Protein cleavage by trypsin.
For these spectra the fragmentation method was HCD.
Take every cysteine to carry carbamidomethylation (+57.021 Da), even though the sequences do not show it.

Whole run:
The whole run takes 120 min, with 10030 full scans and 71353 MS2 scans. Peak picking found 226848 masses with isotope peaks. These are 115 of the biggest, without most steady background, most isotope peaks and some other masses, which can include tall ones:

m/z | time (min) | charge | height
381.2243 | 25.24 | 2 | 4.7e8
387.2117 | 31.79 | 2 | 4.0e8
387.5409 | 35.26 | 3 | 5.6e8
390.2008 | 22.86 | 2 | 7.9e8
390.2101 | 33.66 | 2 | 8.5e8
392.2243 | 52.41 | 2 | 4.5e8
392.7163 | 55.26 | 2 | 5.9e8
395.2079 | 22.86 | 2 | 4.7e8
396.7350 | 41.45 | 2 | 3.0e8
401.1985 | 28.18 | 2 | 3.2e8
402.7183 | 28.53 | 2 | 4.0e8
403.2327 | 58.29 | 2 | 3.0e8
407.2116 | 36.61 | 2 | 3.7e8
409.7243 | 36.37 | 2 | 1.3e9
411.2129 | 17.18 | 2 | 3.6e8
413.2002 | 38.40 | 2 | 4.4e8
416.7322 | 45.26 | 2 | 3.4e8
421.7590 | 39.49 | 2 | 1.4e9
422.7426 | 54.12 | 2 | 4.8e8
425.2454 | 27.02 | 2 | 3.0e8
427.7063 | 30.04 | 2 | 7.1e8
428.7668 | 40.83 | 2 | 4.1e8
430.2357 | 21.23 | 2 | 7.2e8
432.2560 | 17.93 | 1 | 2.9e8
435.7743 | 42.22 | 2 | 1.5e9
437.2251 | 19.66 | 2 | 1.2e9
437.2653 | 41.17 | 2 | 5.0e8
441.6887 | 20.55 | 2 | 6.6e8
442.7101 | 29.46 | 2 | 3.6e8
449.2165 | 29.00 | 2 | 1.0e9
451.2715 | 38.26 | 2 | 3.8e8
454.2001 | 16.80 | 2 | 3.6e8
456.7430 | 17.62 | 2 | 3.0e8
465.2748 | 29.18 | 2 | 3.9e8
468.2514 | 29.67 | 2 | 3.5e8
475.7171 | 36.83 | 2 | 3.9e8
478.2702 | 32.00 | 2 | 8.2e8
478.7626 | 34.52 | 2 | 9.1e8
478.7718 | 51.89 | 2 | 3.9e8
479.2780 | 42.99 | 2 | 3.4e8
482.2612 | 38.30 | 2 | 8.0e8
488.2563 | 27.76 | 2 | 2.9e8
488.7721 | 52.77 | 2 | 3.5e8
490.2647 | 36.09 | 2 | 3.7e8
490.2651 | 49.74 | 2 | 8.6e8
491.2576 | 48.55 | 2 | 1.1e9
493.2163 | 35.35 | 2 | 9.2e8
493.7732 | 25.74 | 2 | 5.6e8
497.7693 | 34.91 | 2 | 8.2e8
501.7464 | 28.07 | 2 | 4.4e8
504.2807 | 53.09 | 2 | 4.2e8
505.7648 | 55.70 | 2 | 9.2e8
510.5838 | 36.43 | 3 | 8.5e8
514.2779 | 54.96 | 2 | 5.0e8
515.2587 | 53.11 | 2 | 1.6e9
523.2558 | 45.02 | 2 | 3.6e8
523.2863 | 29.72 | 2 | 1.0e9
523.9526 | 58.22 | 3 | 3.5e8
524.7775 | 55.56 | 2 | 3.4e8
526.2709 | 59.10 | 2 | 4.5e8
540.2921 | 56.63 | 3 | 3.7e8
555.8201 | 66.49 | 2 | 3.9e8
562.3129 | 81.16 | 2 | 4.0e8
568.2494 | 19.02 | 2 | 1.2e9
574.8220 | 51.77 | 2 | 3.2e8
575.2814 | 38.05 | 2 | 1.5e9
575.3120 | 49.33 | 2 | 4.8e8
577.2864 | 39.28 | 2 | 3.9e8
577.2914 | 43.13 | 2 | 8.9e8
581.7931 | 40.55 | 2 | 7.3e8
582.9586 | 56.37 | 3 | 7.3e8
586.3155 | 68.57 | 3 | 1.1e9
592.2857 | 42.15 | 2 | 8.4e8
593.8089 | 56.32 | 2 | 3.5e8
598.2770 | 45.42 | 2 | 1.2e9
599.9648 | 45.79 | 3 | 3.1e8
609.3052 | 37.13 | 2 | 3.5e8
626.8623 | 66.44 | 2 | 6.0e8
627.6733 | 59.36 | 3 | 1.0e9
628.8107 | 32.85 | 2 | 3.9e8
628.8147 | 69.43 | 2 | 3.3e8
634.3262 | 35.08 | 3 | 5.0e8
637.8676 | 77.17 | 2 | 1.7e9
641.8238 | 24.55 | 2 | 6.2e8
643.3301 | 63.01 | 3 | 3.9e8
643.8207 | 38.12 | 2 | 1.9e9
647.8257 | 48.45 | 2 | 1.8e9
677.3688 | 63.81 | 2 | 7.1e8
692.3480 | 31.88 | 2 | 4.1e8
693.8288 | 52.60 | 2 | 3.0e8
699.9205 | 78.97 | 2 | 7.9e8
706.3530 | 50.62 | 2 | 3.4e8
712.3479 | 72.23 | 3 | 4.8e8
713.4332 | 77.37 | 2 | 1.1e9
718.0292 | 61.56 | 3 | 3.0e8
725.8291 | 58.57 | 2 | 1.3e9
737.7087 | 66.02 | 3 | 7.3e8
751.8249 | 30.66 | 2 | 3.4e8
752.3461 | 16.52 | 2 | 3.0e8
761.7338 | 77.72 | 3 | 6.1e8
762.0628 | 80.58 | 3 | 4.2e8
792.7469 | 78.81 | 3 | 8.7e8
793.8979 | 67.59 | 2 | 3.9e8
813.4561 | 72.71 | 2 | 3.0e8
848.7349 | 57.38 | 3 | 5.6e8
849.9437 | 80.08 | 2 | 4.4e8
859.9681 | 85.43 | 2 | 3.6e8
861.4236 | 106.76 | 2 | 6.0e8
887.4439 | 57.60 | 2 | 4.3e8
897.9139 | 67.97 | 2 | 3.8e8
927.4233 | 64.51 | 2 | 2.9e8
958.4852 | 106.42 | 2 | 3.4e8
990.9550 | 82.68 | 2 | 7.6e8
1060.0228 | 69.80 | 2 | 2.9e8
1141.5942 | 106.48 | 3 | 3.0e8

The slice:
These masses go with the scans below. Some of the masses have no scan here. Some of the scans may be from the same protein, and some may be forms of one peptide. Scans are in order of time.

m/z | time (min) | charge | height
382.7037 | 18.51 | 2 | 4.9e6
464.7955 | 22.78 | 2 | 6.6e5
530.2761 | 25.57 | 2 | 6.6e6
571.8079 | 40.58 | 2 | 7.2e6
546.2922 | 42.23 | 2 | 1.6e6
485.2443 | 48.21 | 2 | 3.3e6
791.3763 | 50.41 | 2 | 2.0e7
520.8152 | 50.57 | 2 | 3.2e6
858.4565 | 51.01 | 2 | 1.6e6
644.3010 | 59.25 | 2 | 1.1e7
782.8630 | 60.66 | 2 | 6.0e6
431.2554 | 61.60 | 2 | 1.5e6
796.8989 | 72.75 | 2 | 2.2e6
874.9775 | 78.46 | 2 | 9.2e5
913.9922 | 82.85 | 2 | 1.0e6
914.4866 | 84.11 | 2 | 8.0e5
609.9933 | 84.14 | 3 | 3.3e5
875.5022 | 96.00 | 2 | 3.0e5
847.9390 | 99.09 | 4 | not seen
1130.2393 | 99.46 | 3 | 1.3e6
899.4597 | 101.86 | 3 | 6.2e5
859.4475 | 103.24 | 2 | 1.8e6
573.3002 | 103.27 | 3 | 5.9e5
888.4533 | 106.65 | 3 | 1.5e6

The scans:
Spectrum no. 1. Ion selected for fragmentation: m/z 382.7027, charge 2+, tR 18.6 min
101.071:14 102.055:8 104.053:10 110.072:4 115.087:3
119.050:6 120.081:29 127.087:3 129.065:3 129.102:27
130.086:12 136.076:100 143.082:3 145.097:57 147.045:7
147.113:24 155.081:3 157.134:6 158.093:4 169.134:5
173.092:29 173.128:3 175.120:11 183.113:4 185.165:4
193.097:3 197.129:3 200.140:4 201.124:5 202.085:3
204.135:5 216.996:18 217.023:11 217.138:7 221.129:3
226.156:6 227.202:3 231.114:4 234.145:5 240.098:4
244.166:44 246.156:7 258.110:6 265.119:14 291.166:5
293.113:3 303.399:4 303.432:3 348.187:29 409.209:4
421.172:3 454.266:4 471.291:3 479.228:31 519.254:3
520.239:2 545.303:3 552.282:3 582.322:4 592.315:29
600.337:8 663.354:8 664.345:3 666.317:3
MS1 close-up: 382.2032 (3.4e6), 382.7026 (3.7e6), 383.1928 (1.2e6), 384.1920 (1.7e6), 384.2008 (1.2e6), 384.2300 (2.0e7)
Putative peptide: TAIMGGSK, probability 0.99
Peak labels:
imm. M	104.053
y1-H2O	129.102
y1-NH3	130.086
a2	145.097
y1	147.113
b2-H2O	155.081
b2	173.092
y5-H2O++	231.114
y2	234.145
y3	291.166
y4	348.187
y5	479.228
y6	592.315
y7	663.354

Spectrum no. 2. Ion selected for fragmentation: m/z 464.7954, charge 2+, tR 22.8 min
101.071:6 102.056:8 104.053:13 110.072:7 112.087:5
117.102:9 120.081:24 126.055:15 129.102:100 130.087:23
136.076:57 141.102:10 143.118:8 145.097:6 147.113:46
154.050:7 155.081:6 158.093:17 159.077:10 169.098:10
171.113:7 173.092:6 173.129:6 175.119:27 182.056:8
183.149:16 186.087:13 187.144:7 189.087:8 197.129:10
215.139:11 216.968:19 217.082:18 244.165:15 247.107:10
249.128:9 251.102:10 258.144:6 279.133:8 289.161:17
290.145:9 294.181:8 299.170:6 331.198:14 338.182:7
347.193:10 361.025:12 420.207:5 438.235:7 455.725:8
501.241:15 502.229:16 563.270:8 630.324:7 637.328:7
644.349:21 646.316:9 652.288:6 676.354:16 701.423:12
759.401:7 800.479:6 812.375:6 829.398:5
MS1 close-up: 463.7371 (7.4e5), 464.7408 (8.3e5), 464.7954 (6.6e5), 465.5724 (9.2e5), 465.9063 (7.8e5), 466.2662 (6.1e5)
Putative peptide: KVVISAPSK, probability 0.75
Peak labels:
y1-H2O	129.102
y1-NH3	130.087
y1	147.113
y3	331.198
y7	701.423
y8	800.479

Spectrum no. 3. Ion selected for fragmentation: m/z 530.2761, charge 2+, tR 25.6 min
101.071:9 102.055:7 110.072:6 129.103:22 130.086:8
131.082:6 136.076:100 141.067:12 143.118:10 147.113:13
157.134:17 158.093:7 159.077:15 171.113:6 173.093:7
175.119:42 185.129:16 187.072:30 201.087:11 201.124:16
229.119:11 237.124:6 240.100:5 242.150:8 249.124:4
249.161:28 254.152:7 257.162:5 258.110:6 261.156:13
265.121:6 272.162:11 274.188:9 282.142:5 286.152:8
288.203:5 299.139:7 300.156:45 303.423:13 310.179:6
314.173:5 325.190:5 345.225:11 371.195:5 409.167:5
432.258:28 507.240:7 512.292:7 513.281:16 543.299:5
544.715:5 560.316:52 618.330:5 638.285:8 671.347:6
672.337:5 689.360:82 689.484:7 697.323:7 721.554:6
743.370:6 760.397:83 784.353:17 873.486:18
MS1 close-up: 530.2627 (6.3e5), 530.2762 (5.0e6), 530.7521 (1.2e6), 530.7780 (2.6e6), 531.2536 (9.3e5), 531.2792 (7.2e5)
Putative peptide: ADLAEQSAVR, probability 0.99
Peak labels:
imm. Q	101.071
imm. E	102.055
int AV-CO	143.118
int LA-CO	157.134
y1-NH3	158.093
a2	159.077
int AV	171.113
int AE-CO	173.093
y1	175.119
int LA	185.129
b2	187.072
int AE	201.087
int DL-CO	201.124
int DL	229.119
int EQ-H2O	240.100
y2-NH3	257.162
int EQ	258.110
a3	272.162
y2	274.188
b3-H2O	282.142
b3	300.156
int LAE	314.173
y3	345.225
b4	371.195
y4	432.258
y5	560.316
y6-H2O	671.347
y6-NH3	672.337
y6	689.360
b7-H2O	697.323
y7-NH3	743.370
y7	760.397
y8	873.486

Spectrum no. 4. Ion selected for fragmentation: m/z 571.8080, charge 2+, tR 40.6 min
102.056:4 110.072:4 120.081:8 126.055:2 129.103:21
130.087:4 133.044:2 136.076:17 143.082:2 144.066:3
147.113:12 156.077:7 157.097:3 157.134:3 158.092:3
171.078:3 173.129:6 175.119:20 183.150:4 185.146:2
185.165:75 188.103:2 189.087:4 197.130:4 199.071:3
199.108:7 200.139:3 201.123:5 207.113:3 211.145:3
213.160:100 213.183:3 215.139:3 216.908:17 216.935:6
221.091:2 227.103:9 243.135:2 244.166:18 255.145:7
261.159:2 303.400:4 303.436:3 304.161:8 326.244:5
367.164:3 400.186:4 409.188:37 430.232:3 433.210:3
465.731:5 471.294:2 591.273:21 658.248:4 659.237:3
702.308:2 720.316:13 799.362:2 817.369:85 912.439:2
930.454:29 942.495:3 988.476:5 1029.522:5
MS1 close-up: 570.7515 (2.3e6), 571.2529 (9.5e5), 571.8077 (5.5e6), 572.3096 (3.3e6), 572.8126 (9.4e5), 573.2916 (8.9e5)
Putative peptide: IVLPEGTEER, probability 0.99
Peak labels:
imm. E	102.056
y1-NH3	158.092
y1	175.119
int LP-CO	183.150
a2	185.165
int PE-CO	199.108
int LP	211.145
b2	213.160
int PE	227.103
y2	304.161
b3	326.244
y7-H2O++	400.186
y7++	409.188
y8++	465.731
y5	591.273
y6-H2O	702.308
y6	720.316
y7-H2O	799.362
y7	817.369
y8-H2O	912.439
y8	930.454
y9	1029.522

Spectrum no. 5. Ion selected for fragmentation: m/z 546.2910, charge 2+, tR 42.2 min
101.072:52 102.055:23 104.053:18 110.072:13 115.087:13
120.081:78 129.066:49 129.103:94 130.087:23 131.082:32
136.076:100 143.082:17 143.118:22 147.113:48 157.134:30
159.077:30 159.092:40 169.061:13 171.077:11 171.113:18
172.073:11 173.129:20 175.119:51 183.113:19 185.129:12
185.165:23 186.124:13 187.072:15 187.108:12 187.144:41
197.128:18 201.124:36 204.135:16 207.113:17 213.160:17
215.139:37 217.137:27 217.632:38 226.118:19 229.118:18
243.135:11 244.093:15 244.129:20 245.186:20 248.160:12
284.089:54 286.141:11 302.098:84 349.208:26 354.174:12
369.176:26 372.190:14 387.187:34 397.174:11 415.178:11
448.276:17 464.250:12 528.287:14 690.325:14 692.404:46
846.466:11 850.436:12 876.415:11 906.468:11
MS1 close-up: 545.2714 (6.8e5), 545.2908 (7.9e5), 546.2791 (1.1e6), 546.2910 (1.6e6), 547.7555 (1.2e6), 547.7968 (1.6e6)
Putative peptide: GAN[Deamidated]GVMIVTTK, probability 0.98
Peak labels:
a2	101.072
imm. M	104.053
b2	129.066
y1-H2O	129.103
y1-NH3	130.087
y1	147.113
b3	244.093
y2	248.160
b4-NH3	284.089
y3	349.208
y4	448.276
y6	692.404

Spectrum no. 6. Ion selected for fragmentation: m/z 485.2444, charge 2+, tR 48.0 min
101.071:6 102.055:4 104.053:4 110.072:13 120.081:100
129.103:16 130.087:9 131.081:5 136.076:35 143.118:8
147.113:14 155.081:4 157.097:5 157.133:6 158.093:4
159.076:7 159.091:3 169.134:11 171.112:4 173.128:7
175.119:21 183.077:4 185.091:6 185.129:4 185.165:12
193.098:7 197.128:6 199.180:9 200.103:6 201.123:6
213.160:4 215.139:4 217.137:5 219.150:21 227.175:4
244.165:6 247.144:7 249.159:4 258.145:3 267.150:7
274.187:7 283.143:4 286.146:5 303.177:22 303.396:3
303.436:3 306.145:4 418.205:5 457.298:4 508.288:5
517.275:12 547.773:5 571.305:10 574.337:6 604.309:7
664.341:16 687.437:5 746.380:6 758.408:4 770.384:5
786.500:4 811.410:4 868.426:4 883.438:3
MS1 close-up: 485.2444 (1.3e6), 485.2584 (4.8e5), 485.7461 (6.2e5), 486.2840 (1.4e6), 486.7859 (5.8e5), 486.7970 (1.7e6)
Putative peptide: TGFFVDQR, probability 0.99
Peak labels:
imm. Q	101.071
imm. F	120.081
a2	131.081
y1-NH3	158.093
b2	159.076
y1	175.119
y2	303.177
b3	306.145
y3	418.205
y4	517.275
y5	664.341
y6	811.410
y7	868.426

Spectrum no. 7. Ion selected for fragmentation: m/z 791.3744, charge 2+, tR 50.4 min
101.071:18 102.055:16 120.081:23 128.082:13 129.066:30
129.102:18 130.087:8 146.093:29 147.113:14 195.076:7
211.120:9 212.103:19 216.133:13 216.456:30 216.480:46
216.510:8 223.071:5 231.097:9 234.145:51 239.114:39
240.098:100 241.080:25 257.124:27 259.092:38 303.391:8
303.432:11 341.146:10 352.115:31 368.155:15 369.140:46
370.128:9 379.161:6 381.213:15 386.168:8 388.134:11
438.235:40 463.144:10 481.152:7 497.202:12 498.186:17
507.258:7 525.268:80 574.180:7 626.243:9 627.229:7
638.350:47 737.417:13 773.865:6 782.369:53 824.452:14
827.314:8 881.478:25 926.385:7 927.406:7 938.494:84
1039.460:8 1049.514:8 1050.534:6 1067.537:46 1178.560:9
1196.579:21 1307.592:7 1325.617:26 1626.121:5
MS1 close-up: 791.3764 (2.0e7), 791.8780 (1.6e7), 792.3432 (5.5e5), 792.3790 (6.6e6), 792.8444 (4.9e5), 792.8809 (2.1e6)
Putative peptide: QQEEEGGSVLSGFSK, probability 0.99
Peak labels:
a1	101.071
imm. E	102.055
imm. F	120.081
y1-H2O	129.102
y1-NH3	130.087
y1	147.113
y2-H2O	216.133
int EE-CO	231.097
y2	234.145
b2-H2O	239.114
b2-NH3	240.098
int EE-H2O	241.080
b2	257.124
int EE	259.092
b3-H2O	368.155
b3-NH3	369.140
int SGFS	379.161
y3	381.213
b3	386.168
int EEE	388.134
y4	438.235
b4-H2O	497.202
b4-NH3	498.186
y5-H2O	507.258
y5	525.268
b5-H2O	626.243
b5-NH3	627.229
y6	638.350
y7	737.417
prec-H2O++	782.369
y8	824.452
b8-H2O	827.314
y9	881.478
b9-H2O	926.385
y10	938.494
b10-H2O	1039.460
y11	1067.537
y12-H2O	1178.560
y12	1196.579
y13	1325.617

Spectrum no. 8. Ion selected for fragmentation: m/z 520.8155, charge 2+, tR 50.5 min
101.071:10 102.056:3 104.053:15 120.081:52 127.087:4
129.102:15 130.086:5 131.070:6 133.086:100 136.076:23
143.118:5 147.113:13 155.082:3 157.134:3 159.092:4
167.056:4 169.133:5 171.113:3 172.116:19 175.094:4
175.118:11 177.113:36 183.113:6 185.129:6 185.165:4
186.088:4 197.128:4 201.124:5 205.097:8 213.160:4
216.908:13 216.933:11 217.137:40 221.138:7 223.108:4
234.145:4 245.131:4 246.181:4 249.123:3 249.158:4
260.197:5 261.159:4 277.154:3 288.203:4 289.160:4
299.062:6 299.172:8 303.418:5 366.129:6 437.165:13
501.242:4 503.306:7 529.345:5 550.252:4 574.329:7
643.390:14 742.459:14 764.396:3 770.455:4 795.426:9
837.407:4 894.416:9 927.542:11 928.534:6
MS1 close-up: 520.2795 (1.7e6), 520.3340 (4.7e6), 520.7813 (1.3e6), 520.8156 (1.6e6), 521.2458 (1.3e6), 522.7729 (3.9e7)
Putative peptide: IGQVNLQLR, probability 0.90
Peak labels:
imm. Q	101.071
a2	143.118
b2	171.113
y1	175.118
y2	288.203
b3	299.172
y4	529.345
y5	643.390
y6	742.459
y8	927.542

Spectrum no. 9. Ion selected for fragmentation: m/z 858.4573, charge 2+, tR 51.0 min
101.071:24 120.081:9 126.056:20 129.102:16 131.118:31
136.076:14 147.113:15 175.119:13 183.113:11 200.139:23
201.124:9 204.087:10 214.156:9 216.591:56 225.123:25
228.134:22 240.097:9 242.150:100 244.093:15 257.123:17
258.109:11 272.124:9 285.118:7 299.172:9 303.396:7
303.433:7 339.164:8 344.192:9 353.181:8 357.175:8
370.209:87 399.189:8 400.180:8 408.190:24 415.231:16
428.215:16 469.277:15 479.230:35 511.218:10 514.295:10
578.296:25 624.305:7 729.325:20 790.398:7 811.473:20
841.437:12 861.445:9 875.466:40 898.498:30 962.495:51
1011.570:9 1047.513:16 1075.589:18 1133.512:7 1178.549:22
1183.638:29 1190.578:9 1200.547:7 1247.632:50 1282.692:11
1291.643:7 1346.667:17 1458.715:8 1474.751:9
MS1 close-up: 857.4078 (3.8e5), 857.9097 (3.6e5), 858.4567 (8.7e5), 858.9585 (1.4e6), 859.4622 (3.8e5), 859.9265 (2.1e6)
Putative peptide: IQQVGDISPTVVAGGM[Oxidation]K, probability 0.99
Peak labels:
imm. Q	101.071
y1-H2O	129.102
y1	147.113
int IS-H2O	183.113
int QV-CO	200.139
int IS	201.124
a2	214.156
b2-NH3	225.123
int QV	228.134
b2	242.150
int QQ	257.123
int VGD	272.124
y4-CH4SO	344.192
b3-NH3	353.181
b3	370.209
y4	408.190
y5-CH4SO	415.231
b4	469.277
y5	479.230
y6-CH4SO	514.295
y6	578.296
b6-NH3	624.305
y9-CH4SO	811.473
b8	841.437
y9	875.466
y10-CH4SO	898.498
y10	962.495
y11	1075.589
y13-CH4SO	1183.638
y13	1247.632
y15	1474.751

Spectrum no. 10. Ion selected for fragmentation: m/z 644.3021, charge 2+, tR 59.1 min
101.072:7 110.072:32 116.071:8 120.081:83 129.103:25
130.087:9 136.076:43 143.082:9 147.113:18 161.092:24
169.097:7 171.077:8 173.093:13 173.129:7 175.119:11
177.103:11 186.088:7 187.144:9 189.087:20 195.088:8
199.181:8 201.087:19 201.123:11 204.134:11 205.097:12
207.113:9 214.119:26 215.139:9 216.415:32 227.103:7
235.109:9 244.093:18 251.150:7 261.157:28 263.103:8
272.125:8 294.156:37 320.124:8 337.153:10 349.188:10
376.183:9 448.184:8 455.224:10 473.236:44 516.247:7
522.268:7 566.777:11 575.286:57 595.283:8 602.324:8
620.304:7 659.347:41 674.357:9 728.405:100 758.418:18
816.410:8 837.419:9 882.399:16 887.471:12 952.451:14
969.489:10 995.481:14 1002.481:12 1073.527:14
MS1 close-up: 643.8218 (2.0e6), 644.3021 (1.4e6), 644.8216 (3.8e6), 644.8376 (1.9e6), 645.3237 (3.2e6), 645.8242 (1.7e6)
Putative peptide: TSFDYVPEMAK, probability 0.99
Peak labels:
imm. F	120.081
y1-H2O	129.103
y1-NH3	130.087
imm. Y	136.076
y1	147.113
a2	161.092
b2-H2O	171.077
b2	189.087
y2-NH3	201.123
y3	349.188
y5	575.286
y6	674.357
y7	837.419
y8	952.451
Likely co-fragmented peptide: VNADEVGGEALGR, charge 2, m/z 643.82; its peaks: y1 175.119, b2 214.119, y6 602.324, y7 659.347, y8 758.418, y10 1002.481, y11 1073.527

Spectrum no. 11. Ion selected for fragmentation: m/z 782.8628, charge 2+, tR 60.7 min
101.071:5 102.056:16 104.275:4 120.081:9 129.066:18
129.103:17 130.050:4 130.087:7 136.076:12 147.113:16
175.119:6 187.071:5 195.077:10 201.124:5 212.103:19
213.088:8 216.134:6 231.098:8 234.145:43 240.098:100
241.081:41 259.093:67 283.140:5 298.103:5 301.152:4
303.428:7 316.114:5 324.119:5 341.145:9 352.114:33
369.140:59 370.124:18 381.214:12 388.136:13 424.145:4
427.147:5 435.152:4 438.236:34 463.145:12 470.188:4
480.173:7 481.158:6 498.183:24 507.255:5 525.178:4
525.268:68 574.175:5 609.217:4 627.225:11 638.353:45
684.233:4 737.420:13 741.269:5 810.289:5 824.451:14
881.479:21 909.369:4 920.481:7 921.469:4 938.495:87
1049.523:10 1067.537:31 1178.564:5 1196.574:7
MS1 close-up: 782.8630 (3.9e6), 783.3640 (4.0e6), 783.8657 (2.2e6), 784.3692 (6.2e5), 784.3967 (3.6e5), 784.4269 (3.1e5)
Against scan 7, the neutral mass is about 17.02 Da lighter. Shared peaks include that scan's y5, y6, y7, y8, y9, y10, y11 and y12. Moved by the same mass: that scan's b2 to 240.098, b3 to 369.140.
Putative peptide: [Gln->pyro-Glu]-QQEEEGGSVLSGFSK, probability 0.99
Peak labels:
imm. Q	101.071
imm. E	102.056
imm. F	120.081
y1-H2O	129.103
y1-NH3	130.087
y1	147.113
int EG	187.071
int LS	201.124
a2	212.103
y2-H2O	216.134
int EE-CO	231.098
y2	234.145
b2	240.098
int EE-H2O	241.081
int EE	259.093
int EEG-H2O	298.103
int GGSV	301.152
int EEG	316.114
a3	341.145
b3-NH3	352.114
b3	369.140
int EEE-H2O	370.124
y3	381.214
int EEE	388.136
y4	438.236
a4	470.188
b4-H2O	480.173
b4-NH3	481.158
b4	498.183
y5-H2O	507.255
y5	525.268
b5-H2O	609.217
b5	627.225
y6	638.353
y7	737.420
b7	741.269
b8-H2O	810.289
y8	824.451
y9	881.479
y10-H2O	920.481
y10-NH3	921.469
y10	938.495
y11-H2O	1049.523
y11	1067.537
y12-H2O	1178.564
y12	1196.574

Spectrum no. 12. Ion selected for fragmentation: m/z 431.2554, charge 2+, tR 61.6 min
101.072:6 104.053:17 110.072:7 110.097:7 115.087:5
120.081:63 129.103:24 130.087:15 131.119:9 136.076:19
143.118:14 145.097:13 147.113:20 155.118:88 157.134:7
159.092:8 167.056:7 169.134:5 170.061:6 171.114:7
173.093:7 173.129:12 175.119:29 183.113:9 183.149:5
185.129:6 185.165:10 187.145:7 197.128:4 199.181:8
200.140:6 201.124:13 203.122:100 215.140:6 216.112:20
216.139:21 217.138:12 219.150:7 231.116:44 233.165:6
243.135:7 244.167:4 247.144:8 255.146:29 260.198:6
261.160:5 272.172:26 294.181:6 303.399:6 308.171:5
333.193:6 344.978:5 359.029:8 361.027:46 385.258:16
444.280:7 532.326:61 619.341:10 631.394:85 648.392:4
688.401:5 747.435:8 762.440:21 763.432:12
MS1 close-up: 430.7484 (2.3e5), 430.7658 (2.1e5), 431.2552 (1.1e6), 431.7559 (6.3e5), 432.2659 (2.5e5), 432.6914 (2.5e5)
Putative peptide: VMVFIPR, probability 0.99
Peak labels:
imm. M	104.053
imm. F	120.081
y1	175.119
a2	203.122
int VF-CO	219.150
b2	231.116
int FI-CO	233.165
int VF	247.144
y2-NH3	255.146
int FI	261.160
y2	272.172
y3	385.258
y4	532.326
y5	631.394
y6	762.440

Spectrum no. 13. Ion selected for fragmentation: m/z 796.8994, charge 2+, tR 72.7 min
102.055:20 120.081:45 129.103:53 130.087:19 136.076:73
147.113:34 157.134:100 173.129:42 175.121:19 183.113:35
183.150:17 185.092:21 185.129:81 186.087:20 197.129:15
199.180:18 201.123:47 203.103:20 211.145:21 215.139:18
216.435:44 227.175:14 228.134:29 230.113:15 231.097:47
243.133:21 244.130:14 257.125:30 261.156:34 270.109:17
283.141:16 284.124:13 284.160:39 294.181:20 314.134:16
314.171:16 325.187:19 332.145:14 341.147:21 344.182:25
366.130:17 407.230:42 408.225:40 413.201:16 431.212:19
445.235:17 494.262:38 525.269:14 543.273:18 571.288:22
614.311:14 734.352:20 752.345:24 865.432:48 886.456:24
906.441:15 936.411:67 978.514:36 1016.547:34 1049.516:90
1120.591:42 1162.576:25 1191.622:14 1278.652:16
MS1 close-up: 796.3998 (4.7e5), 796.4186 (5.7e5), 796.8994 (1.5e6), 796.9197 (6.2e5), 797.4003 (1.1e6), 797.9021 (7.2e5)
Putative peptide: VTTELLSDYYFNK, probability 0.99
Peak labels:
imm. E	102.055
imm. F	120.081
y1-H2O	129.103
y1-NH3	130.087
imm. Y	136.076
y1	147.113
a2	173.129
b2-H2O	183.113
b2	201.123
y2-NH3	244.130
y2	261.156
b3-H2O	284.160
int TTE-H2O	314.134
int TTE	332.145
int TEL	344.182
int SDY	366.130
y3	408.225
b4-H2O	413.201
b4	431.212
y4	571.288
y5	734.352
y7	936.411
y9	1162.576

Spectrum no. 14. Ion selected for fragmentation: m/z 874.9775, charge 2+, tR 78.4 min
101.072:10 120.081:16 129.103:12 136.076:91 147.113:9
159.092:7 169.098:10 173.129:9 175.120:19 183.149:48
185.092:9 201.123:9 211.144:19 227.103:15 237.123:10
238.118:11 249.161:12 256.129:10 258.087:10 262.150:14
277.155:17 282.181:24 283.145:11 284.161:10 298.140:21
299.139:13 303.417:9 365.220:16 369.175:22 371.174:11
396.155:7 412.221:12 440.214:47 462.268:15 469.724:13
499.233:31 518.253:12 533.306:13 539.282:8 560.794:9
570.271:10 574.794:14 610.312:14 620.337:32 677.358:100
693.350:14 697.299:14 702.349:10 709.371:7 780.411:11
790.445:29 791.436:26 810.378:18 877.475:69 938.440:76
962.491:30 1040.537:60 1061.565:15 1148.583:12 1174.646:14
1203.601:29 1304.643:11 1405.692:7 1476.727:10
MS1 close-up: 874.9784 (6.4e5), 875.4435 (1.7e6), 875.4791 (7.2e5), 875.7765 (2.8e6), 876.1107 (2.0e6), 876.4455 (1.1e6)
Putative peptide: STLSSVLVGNPAFEVTK, probability 0.70
Peak labels:
imm. F	120.081
y1-H2O	129.103
y1	147.113
b3-H2O	284.161
y6-NH3	677.358
y7	791.436
y9	962.491
y10	1061.565
y11	1174.646

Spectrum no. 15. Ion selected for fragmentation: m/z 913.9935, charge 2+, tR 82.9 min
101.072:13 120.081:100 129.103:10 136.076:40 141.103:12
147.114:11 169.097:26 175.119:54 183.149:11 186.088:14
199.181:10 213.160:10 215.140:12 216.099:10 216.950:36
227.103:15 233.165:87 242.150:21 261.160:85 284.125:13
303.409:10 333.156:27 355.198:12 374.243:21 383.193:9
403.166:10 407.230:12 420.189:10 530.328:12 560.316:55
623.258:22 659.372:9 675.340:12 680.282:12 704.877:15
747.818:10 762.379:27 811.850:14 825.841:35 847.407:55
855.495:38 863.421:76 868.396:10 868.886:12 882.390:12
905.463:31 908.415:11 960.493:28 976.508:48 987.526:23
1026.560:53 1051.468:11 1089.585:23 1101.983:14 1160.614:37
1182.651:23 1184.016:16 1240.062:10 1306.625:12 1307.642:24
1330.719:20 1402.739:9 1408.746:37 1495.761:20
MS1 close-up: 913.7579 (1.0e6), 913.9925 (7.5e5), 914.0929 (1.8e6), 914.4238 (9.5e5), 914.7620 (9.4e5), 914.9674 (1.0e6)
Putative peptide: APIGSAGISILPFGNGAER, probability 0.90
Peak labels:
imm. F	120.081
a2	141.103
b2	169.097
y1	175.119
int GSA	216.099
int AGI	242.150
int PIGS	355.198
y8	847.407
y9	960.493
y11	1160.614
y13	1330.719

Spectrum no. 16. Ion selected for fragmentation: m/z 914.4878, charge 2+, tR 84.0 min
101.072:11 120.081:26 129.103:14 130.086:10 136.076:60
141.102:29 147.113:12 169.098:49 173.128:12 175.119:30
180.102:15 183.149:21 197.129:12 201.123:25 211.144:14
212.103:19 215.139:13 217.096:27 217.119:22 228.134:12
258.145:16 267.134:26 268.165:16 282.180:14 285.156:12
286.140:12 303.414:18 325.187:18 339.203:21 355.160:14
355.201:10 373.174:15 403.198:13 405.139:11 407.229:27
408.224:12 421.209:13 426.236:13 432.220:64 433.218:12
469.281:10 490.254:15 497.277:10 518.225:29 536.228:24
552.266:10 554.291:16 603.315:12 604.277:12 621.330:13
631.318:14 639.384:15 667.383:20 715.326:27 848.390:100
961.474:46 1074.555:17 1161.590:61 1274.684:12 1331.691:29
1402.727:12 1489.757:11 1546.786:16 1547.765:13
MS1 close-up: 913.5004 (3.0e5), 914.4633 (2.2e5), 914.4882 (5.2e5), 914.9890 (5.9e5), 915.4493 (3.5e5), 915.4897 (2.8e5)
Against scan 15, this peptide measures about 0.99 Da heavier. Shared peaks include scan 15's b2 and y1. Shifted by that mass: scan 15's y8 to 848.390, y9 to 961.474, y11 to 1161.590, y13 to 1331.691.
Putative peptide: APIGSAGISILPFGN[Deamidated]GAER, probability 0.98
Peak labels:
imm. F	120.081
a2	141.102
b2	169.098
int IS-CO	173.128
y1	175.119
int PI-CO	183.149
int IS	201.123
int PI	211.144
int IGS	258.145
int PIG	268.165
b3	282.180
b4	339.203
b5-H2O	408.224
b5	426.236
y4	432.220
a6	469.281
b6	497.277
b7	554.291
y6	604.277
a8	639.384
b8	667.383
y8	848.390
y9	961.474
y10	1074.555
y11	1161.590
y12	1274.684
y13	1331.691
y14	1402.727
y15	1489.757
y16	1546.786

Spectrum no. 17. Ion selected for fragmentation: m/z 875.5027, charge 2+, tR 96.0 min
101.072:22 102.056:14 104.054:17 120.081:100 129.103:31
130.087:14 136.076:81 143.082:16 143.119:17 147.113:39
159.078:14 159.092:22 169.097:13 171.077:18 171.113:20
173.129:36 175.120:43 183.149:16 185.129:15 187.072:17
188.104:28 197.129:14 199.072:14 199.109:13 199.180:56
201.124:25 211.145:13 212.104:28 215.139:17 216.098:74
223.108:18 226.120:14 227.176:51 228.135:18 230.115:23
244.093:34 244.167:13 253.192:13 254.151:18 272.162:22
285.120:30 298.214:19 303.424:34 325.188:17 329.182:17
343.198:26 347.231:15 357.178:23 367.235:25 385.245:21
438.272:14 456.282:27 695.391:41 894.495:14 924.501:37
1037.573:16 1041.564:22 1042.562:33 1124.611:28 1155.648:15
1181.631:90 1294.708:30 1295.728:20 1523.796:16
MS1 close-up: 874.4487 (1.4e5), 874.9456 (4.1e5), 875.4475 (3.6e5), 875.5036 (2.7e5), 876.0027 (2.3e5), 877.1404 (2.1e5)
Putative peptide: LLASAIGSLTQPLFYR, probability 0.99
Peak labels:
imm. Q	101.072
imm. F	120.081
imm. Y	136.076
int IG-CO	143.119
int AS	159.078
int IG	171.113
int SL-CO	173.129
y1	175.120
int PL-CO	183.149
int LA	185.129
int LT-H2O	197.129
a2	199.180
int SL	201.124
int PL	211.145
int TQ-H2O	212.104
int LT	215.139
int QP	226.120
b2	227.176
int TQ	230.115
int LAS-H2O	254.151
int LAS	272.162
b3	298.214
int LTQ-H2O	325.188
int SAIG	329.182
int LTQ	343.198
b4-H2O	367.235
b4	385.245
b5-H2O	438.272
b5	456.282
y5	695.391
y7	924.501
y8	1037.573
y9	1124.611
y10	1181.631
y11	1294.708
y14	1523.796

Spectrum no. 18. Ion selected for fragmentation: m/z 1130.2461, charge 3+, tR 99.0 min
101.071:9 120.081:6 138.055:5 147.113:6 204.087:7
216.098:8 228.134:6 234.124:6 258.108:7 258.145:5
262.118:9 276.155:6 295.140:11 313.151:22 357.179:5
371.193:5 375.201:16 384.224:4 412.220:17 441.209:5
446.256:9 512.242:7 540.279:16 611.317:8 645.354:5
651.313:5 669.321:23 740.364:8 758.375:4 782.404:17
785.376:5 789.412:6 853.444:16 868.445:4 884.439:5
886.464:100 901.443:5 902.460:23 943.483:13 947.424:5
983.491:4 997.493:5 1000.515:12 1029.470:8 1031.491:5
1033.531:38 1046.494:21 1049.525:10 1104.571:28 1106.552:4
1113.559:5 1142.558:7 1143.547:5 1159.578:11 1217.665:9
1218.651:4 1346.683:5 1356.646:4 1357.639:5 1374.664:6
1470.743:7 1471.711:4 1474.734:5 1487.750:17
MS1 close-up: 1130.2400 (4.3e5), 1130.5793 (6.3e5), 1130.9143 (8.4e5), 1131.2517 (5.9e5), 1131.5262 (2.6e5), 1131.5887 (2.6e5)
Putative peptide: NFLAGSQDNVISQIPSQVQELAFLGSAQAVEK, probability 0.90
Peak labels:
imm. Q	101.071
imm. F	120.081
y1	147.113
int AGS	216.098
a2	234.124
y2-H2O	258.145
b2	262.118
y2	276.155
int PSQ-H2O	295.140
int PSQ	313.151
int VQE	357.179
int QEL	371.193
b3	375.201
int PSQV	412.220
y4	446.256
int PSQVQ	540.279
y6	645.354
int PSQVQE	669.321
y8	789.412
b9	947.424
b10-NH3	1029.470
b10	1046.494
b11-NH3	1142.558
b11	1159.578
b13-H2O	1356.646
b13-NH3	1357.639
b13	1374.664
b14-NH3	1470.743
b14	1487.750

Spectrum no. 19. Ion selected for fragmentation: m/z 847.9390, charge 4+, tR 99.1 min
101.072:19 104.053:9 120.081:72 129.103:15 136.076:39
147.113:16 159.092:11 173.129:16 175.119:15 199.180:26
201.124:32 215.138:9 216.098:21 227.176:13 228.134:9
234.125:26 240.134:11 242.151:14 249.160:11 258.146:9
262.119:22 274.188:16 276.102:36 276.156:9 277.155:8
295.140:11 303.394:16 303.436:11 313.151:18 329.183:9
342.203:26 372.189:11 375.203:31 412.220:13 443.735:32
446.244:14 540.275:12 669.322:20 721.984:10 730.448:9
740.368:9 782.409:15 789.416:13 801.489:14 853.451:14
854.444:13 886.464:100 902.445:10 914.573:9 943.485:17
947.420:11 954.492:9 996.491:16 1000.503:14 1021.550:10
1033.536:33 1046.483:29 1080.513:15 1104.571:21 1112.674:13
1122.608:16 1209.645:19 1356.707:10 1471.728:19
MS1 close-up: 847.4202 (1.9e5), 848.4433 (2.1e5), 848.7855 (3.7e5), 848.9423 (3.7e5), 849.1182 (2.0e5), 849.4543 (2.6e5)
Same neutral mass as scan 18, in a different charge state and at about the same time. Recurring here: scan 18's b2, b3, b9, b10, y1, y2 and y8.
Putative peptide: NFLAGSQDNVISQIPSQVQELAFLGSAQAVEK, probability 0.90
Peak labels:
imm. Q	101.072
imm. F	120.081
y1-H2O	129.103
y1	147.113
int AGS	216.098
a2	234.125
int LAG	242.151
y2-H2O	258.146
b2	262.119
y2	276.156
int PSQ-H2O	295.140
int PSQ	313.151
int ISQ	329.183
b3	375.203
int PSQV	412.220
b4	446.244
int PSQVQ	540.275
int PSQVQE	669.322
y8	789.416
b9	947.420
b10	1046.483

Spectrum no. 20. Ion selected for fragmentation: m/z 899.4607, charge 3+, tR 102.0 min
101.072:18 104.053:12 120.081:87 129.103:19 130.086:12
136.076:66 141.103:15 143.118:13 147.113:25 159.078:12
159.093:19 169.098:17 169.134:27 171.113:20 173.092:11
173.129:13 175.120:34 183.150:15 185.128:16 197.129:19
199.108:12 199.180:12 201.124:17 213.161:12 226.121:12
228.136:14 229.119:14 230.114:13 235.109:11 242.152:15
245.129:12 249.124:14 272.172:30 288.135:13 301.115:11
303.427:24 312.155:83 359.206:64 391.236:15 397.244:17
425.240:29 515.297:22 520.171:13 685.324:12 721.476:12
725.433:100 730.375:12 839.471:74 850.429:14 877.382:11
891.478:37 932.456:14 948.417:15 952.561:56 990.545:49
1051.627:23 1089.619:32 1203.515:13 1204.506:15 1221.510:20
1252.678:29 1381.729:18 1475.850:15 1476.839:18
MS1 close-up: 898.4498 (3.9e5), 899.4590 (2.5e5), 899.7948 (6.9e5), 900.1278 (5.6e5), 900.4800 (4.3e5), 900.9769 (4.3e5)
Putative peptide: QEDM[Oxidation]PFLADGTPVDIVLNPLGVPSR, probability 0.90
Peak labels:
a1	101.072
imm. M	104.053
imm. F	120.081
int LG-CO	143.118
int GT	159.078
int PV-CO	169.134
int LG	171.113
y1	175.120
int LA	185.128
int PV	197.129
int TP	199.108
int DI-CO	201.124
int IV	213.161
int LN	228.136
int DI	229.119
a2	230.114
y2-NH3	245.129
int PVD	312.155
y3	359.206
int PVDI	425.240
y5	515.297
b4	520.171
y7	725.433
y8	839.471
b7	877.382
b8	948.417
y9	952.561
y10	1051.627
b11-H2O	1203.515
b11-NH3	1204.506
b11	1221.510
y14	1475.850

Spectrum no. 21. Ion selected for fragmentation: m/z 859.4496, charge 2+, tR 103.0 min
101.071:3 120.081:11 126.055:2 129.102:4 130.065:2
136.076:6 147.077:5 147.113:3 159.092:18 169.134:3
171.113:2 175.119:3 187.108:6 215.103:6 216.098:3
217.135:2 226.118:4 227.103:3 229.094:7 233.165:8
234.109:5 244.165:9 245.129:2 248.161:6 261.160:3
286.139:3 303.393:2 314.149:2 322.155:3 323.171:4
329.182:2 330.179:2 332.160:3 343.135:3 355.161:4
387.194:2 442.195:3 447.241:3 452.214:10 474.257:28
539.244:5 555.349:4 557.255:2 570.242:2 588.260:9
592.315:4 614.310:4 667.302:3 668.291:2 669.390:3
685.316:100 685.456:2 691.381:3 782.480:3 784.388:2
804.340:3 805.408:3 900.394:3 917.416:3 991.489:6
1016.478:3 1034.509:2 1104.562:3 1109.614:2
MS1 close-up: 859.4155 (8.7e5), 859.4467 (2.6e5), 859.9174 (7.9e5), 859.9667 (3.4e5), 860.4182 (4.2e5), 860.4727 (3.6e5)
Putative peptide: DVATNLLWSMIPETK, probability 0.99
Peak labels:
y1-H2O	129.102
y1	147.113
imm. W	159.092
a2	187.108
b2	215.103
y2	248.161
b3	286.139
int TNL	329.182
b4	387.194
y4	474.257
b6	614.310
y7	805.408
y8	991.489
y9	1104.562
Likely co-fragmented peptide: FIWYNNVINPTLPK, charge 2, m/z 859.97; its peaks: y2 244.165, b2 261.160, b3 447.241, y5 555.349, y6 669.390, y7 782.480

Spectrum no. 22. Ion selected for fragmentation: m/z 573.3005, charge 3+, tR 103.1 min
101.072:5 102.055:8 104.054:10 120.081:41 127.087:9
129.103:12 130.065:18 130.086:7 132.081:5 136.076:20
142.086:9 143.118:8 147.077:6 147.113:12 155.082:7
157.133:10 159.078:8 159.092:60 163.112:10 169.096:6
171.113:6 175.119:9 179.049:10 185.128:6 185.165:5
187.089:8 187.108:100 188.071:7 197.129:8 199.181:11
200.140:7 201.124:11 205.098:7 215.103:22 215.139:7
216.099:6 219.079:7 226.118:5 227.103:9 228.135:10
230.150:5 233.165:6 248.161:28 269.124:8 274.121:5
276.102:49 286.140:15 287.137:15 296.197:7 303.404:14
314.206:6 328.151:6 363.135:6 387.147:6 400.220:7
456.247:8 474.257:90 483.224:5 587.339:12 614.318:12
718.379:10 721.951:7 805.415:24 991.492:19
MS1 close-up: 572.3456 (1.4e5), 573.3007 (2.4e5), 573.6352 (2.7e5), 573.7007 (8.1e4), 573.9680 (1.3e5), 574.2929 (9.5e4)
Same neutral mass as scan 21, in a different charge state and at about the same time. Recurring here: that scan's b2, b3, b6, y1, y2, y4, y7 and y8.
Putative peptide: DVATNLLWSMIPETK, probability 0.99
Peak labels:
imm. E	102.055
imm. M	104.054
y1-H2O	129.103
y1-NH3	130.086
int VA-CO	143.118
y1	147.113
imm. W	159.092
int VA	171.113
a2	187.108
int NL-CO	200.140
b2	215.103
int TN	216.099
int SM	219.079
int PE	227.103
int NL	228.135
y2-H2O	230.150
y2	248.161
int ATN-H2O	269.124
int WS	274.121
b3	286.140
int ATN	287.137
int PET	328.151
int ATNL	400.220
y4-H2O	456.247
y4	474.257
b5-H2O	483.224
y5	587.339
b6	614.318
y6	718.379
y7	805.415
y8	991.492

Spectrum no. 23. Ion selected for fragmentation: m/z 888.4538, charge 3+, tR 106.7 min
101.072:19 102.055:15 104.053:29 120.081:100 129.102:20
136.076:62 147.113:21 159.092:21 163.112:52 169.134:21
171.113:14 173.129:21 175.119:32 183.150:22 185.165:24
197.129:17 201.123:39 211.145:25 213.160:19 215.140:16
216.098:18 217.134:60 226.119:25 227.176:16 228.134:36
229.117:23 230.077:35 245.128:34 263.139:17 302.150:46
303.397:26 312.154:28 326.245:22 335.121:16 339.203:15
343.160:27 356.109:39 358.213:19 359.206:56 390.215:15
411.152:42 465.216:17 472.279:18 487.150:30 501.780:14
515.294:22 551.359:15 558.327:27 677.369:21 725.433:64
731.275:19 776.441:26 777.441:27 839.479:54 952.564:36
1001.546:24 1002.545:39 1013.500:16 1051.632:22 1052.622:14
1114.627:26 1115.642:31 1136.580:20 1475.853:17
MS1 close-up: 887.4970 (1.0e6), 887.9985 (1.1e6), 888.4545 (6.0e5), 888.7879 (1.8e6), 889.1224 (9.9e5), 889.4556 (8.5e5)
Relative to scan 20, the neutral mass is about 33.02 Da lighter. The peaks in common include that scan's y1, y3, y5, y7, y8, y9, y10 and y14. Moved by the same mass: scan 20's b4 to 487.150.
Putative peptide: [Gln->pyro-Glu]-QEDMPFLADGTPVDIVLNPLGVPSR, probability 0.90
Peak labels:
imm. Q	101.072
imm. E	102.055
imm. M	104.053
imm. F	120.081
y1	175.119
y2-NH3	245.128
int PVD	312.154
int IVL	326.245
b3	356.109
int PFL	358.213
y3	359.206
b4	487.150
y5	515.294
y7	725.433
b6	731.275
y8	839.479
y9	952.564
y10	1051.632
y14	1475.853

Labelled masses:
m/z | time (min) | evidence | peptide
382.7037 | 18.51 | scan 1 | TAIMGGSK
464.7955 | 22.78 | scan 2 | KVVISAPSK (uncertain)
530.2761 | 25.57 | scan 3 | ADLAEQSAVR
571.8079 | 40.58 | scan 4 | IVLPEGTEER
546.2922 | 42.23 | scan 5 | GAN[Deamidated]GVMIVTTK
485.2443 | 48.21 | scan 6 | TGFFVDQR
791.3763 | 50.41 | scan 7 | QQEEEGGSVLSGFSK
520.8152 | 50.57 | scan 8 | IGQVNLQLR
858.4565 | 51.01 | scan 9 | IQQVGDISPTVVAGGM[Oxidation]K
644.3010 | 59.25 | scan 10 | TSFDYVPEMAK
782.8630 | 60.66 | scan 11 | [Gln->pyro-Glu]-QQEEEGGSVLSGFSK
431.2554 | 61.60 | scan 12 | VMVFIPR
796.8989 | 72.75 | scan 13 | VTTELLSDYYFNK
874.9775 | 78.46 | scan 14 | STLSSVLVGNPAFEVTK (uncertain)
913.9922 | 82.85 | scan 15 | APIGSAGISILPFGNGAER
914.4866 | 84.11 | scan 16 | APIGSAGISILPFGN[Deamidated]GAER
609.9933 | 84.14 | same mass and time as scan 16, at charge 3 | APIGSAGISILPFGN[Deamidated]GAER
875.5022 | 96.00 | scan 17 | LLASAIGSLTQPLFYR
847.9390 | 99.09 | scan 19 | NFLAGSQDNVISQIPSQVQELAFLGSAQAVEK
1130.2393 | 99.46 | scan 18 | NFLAGSQDNVISQIPSQVQELAFLGSAQAVEK
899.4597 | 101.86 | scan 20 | QEDM[Oxidation]PFLADGTPVDIVLNPLGVPSR
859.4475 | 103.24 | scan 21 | DVATNLLWSMIPETK
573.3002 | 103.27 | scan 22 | DVATNLLWSMIPETK
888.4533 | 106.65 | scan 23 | [Gln->pyro-Glu]-QEDMPFLADGTPVDIVLNPLGVPSR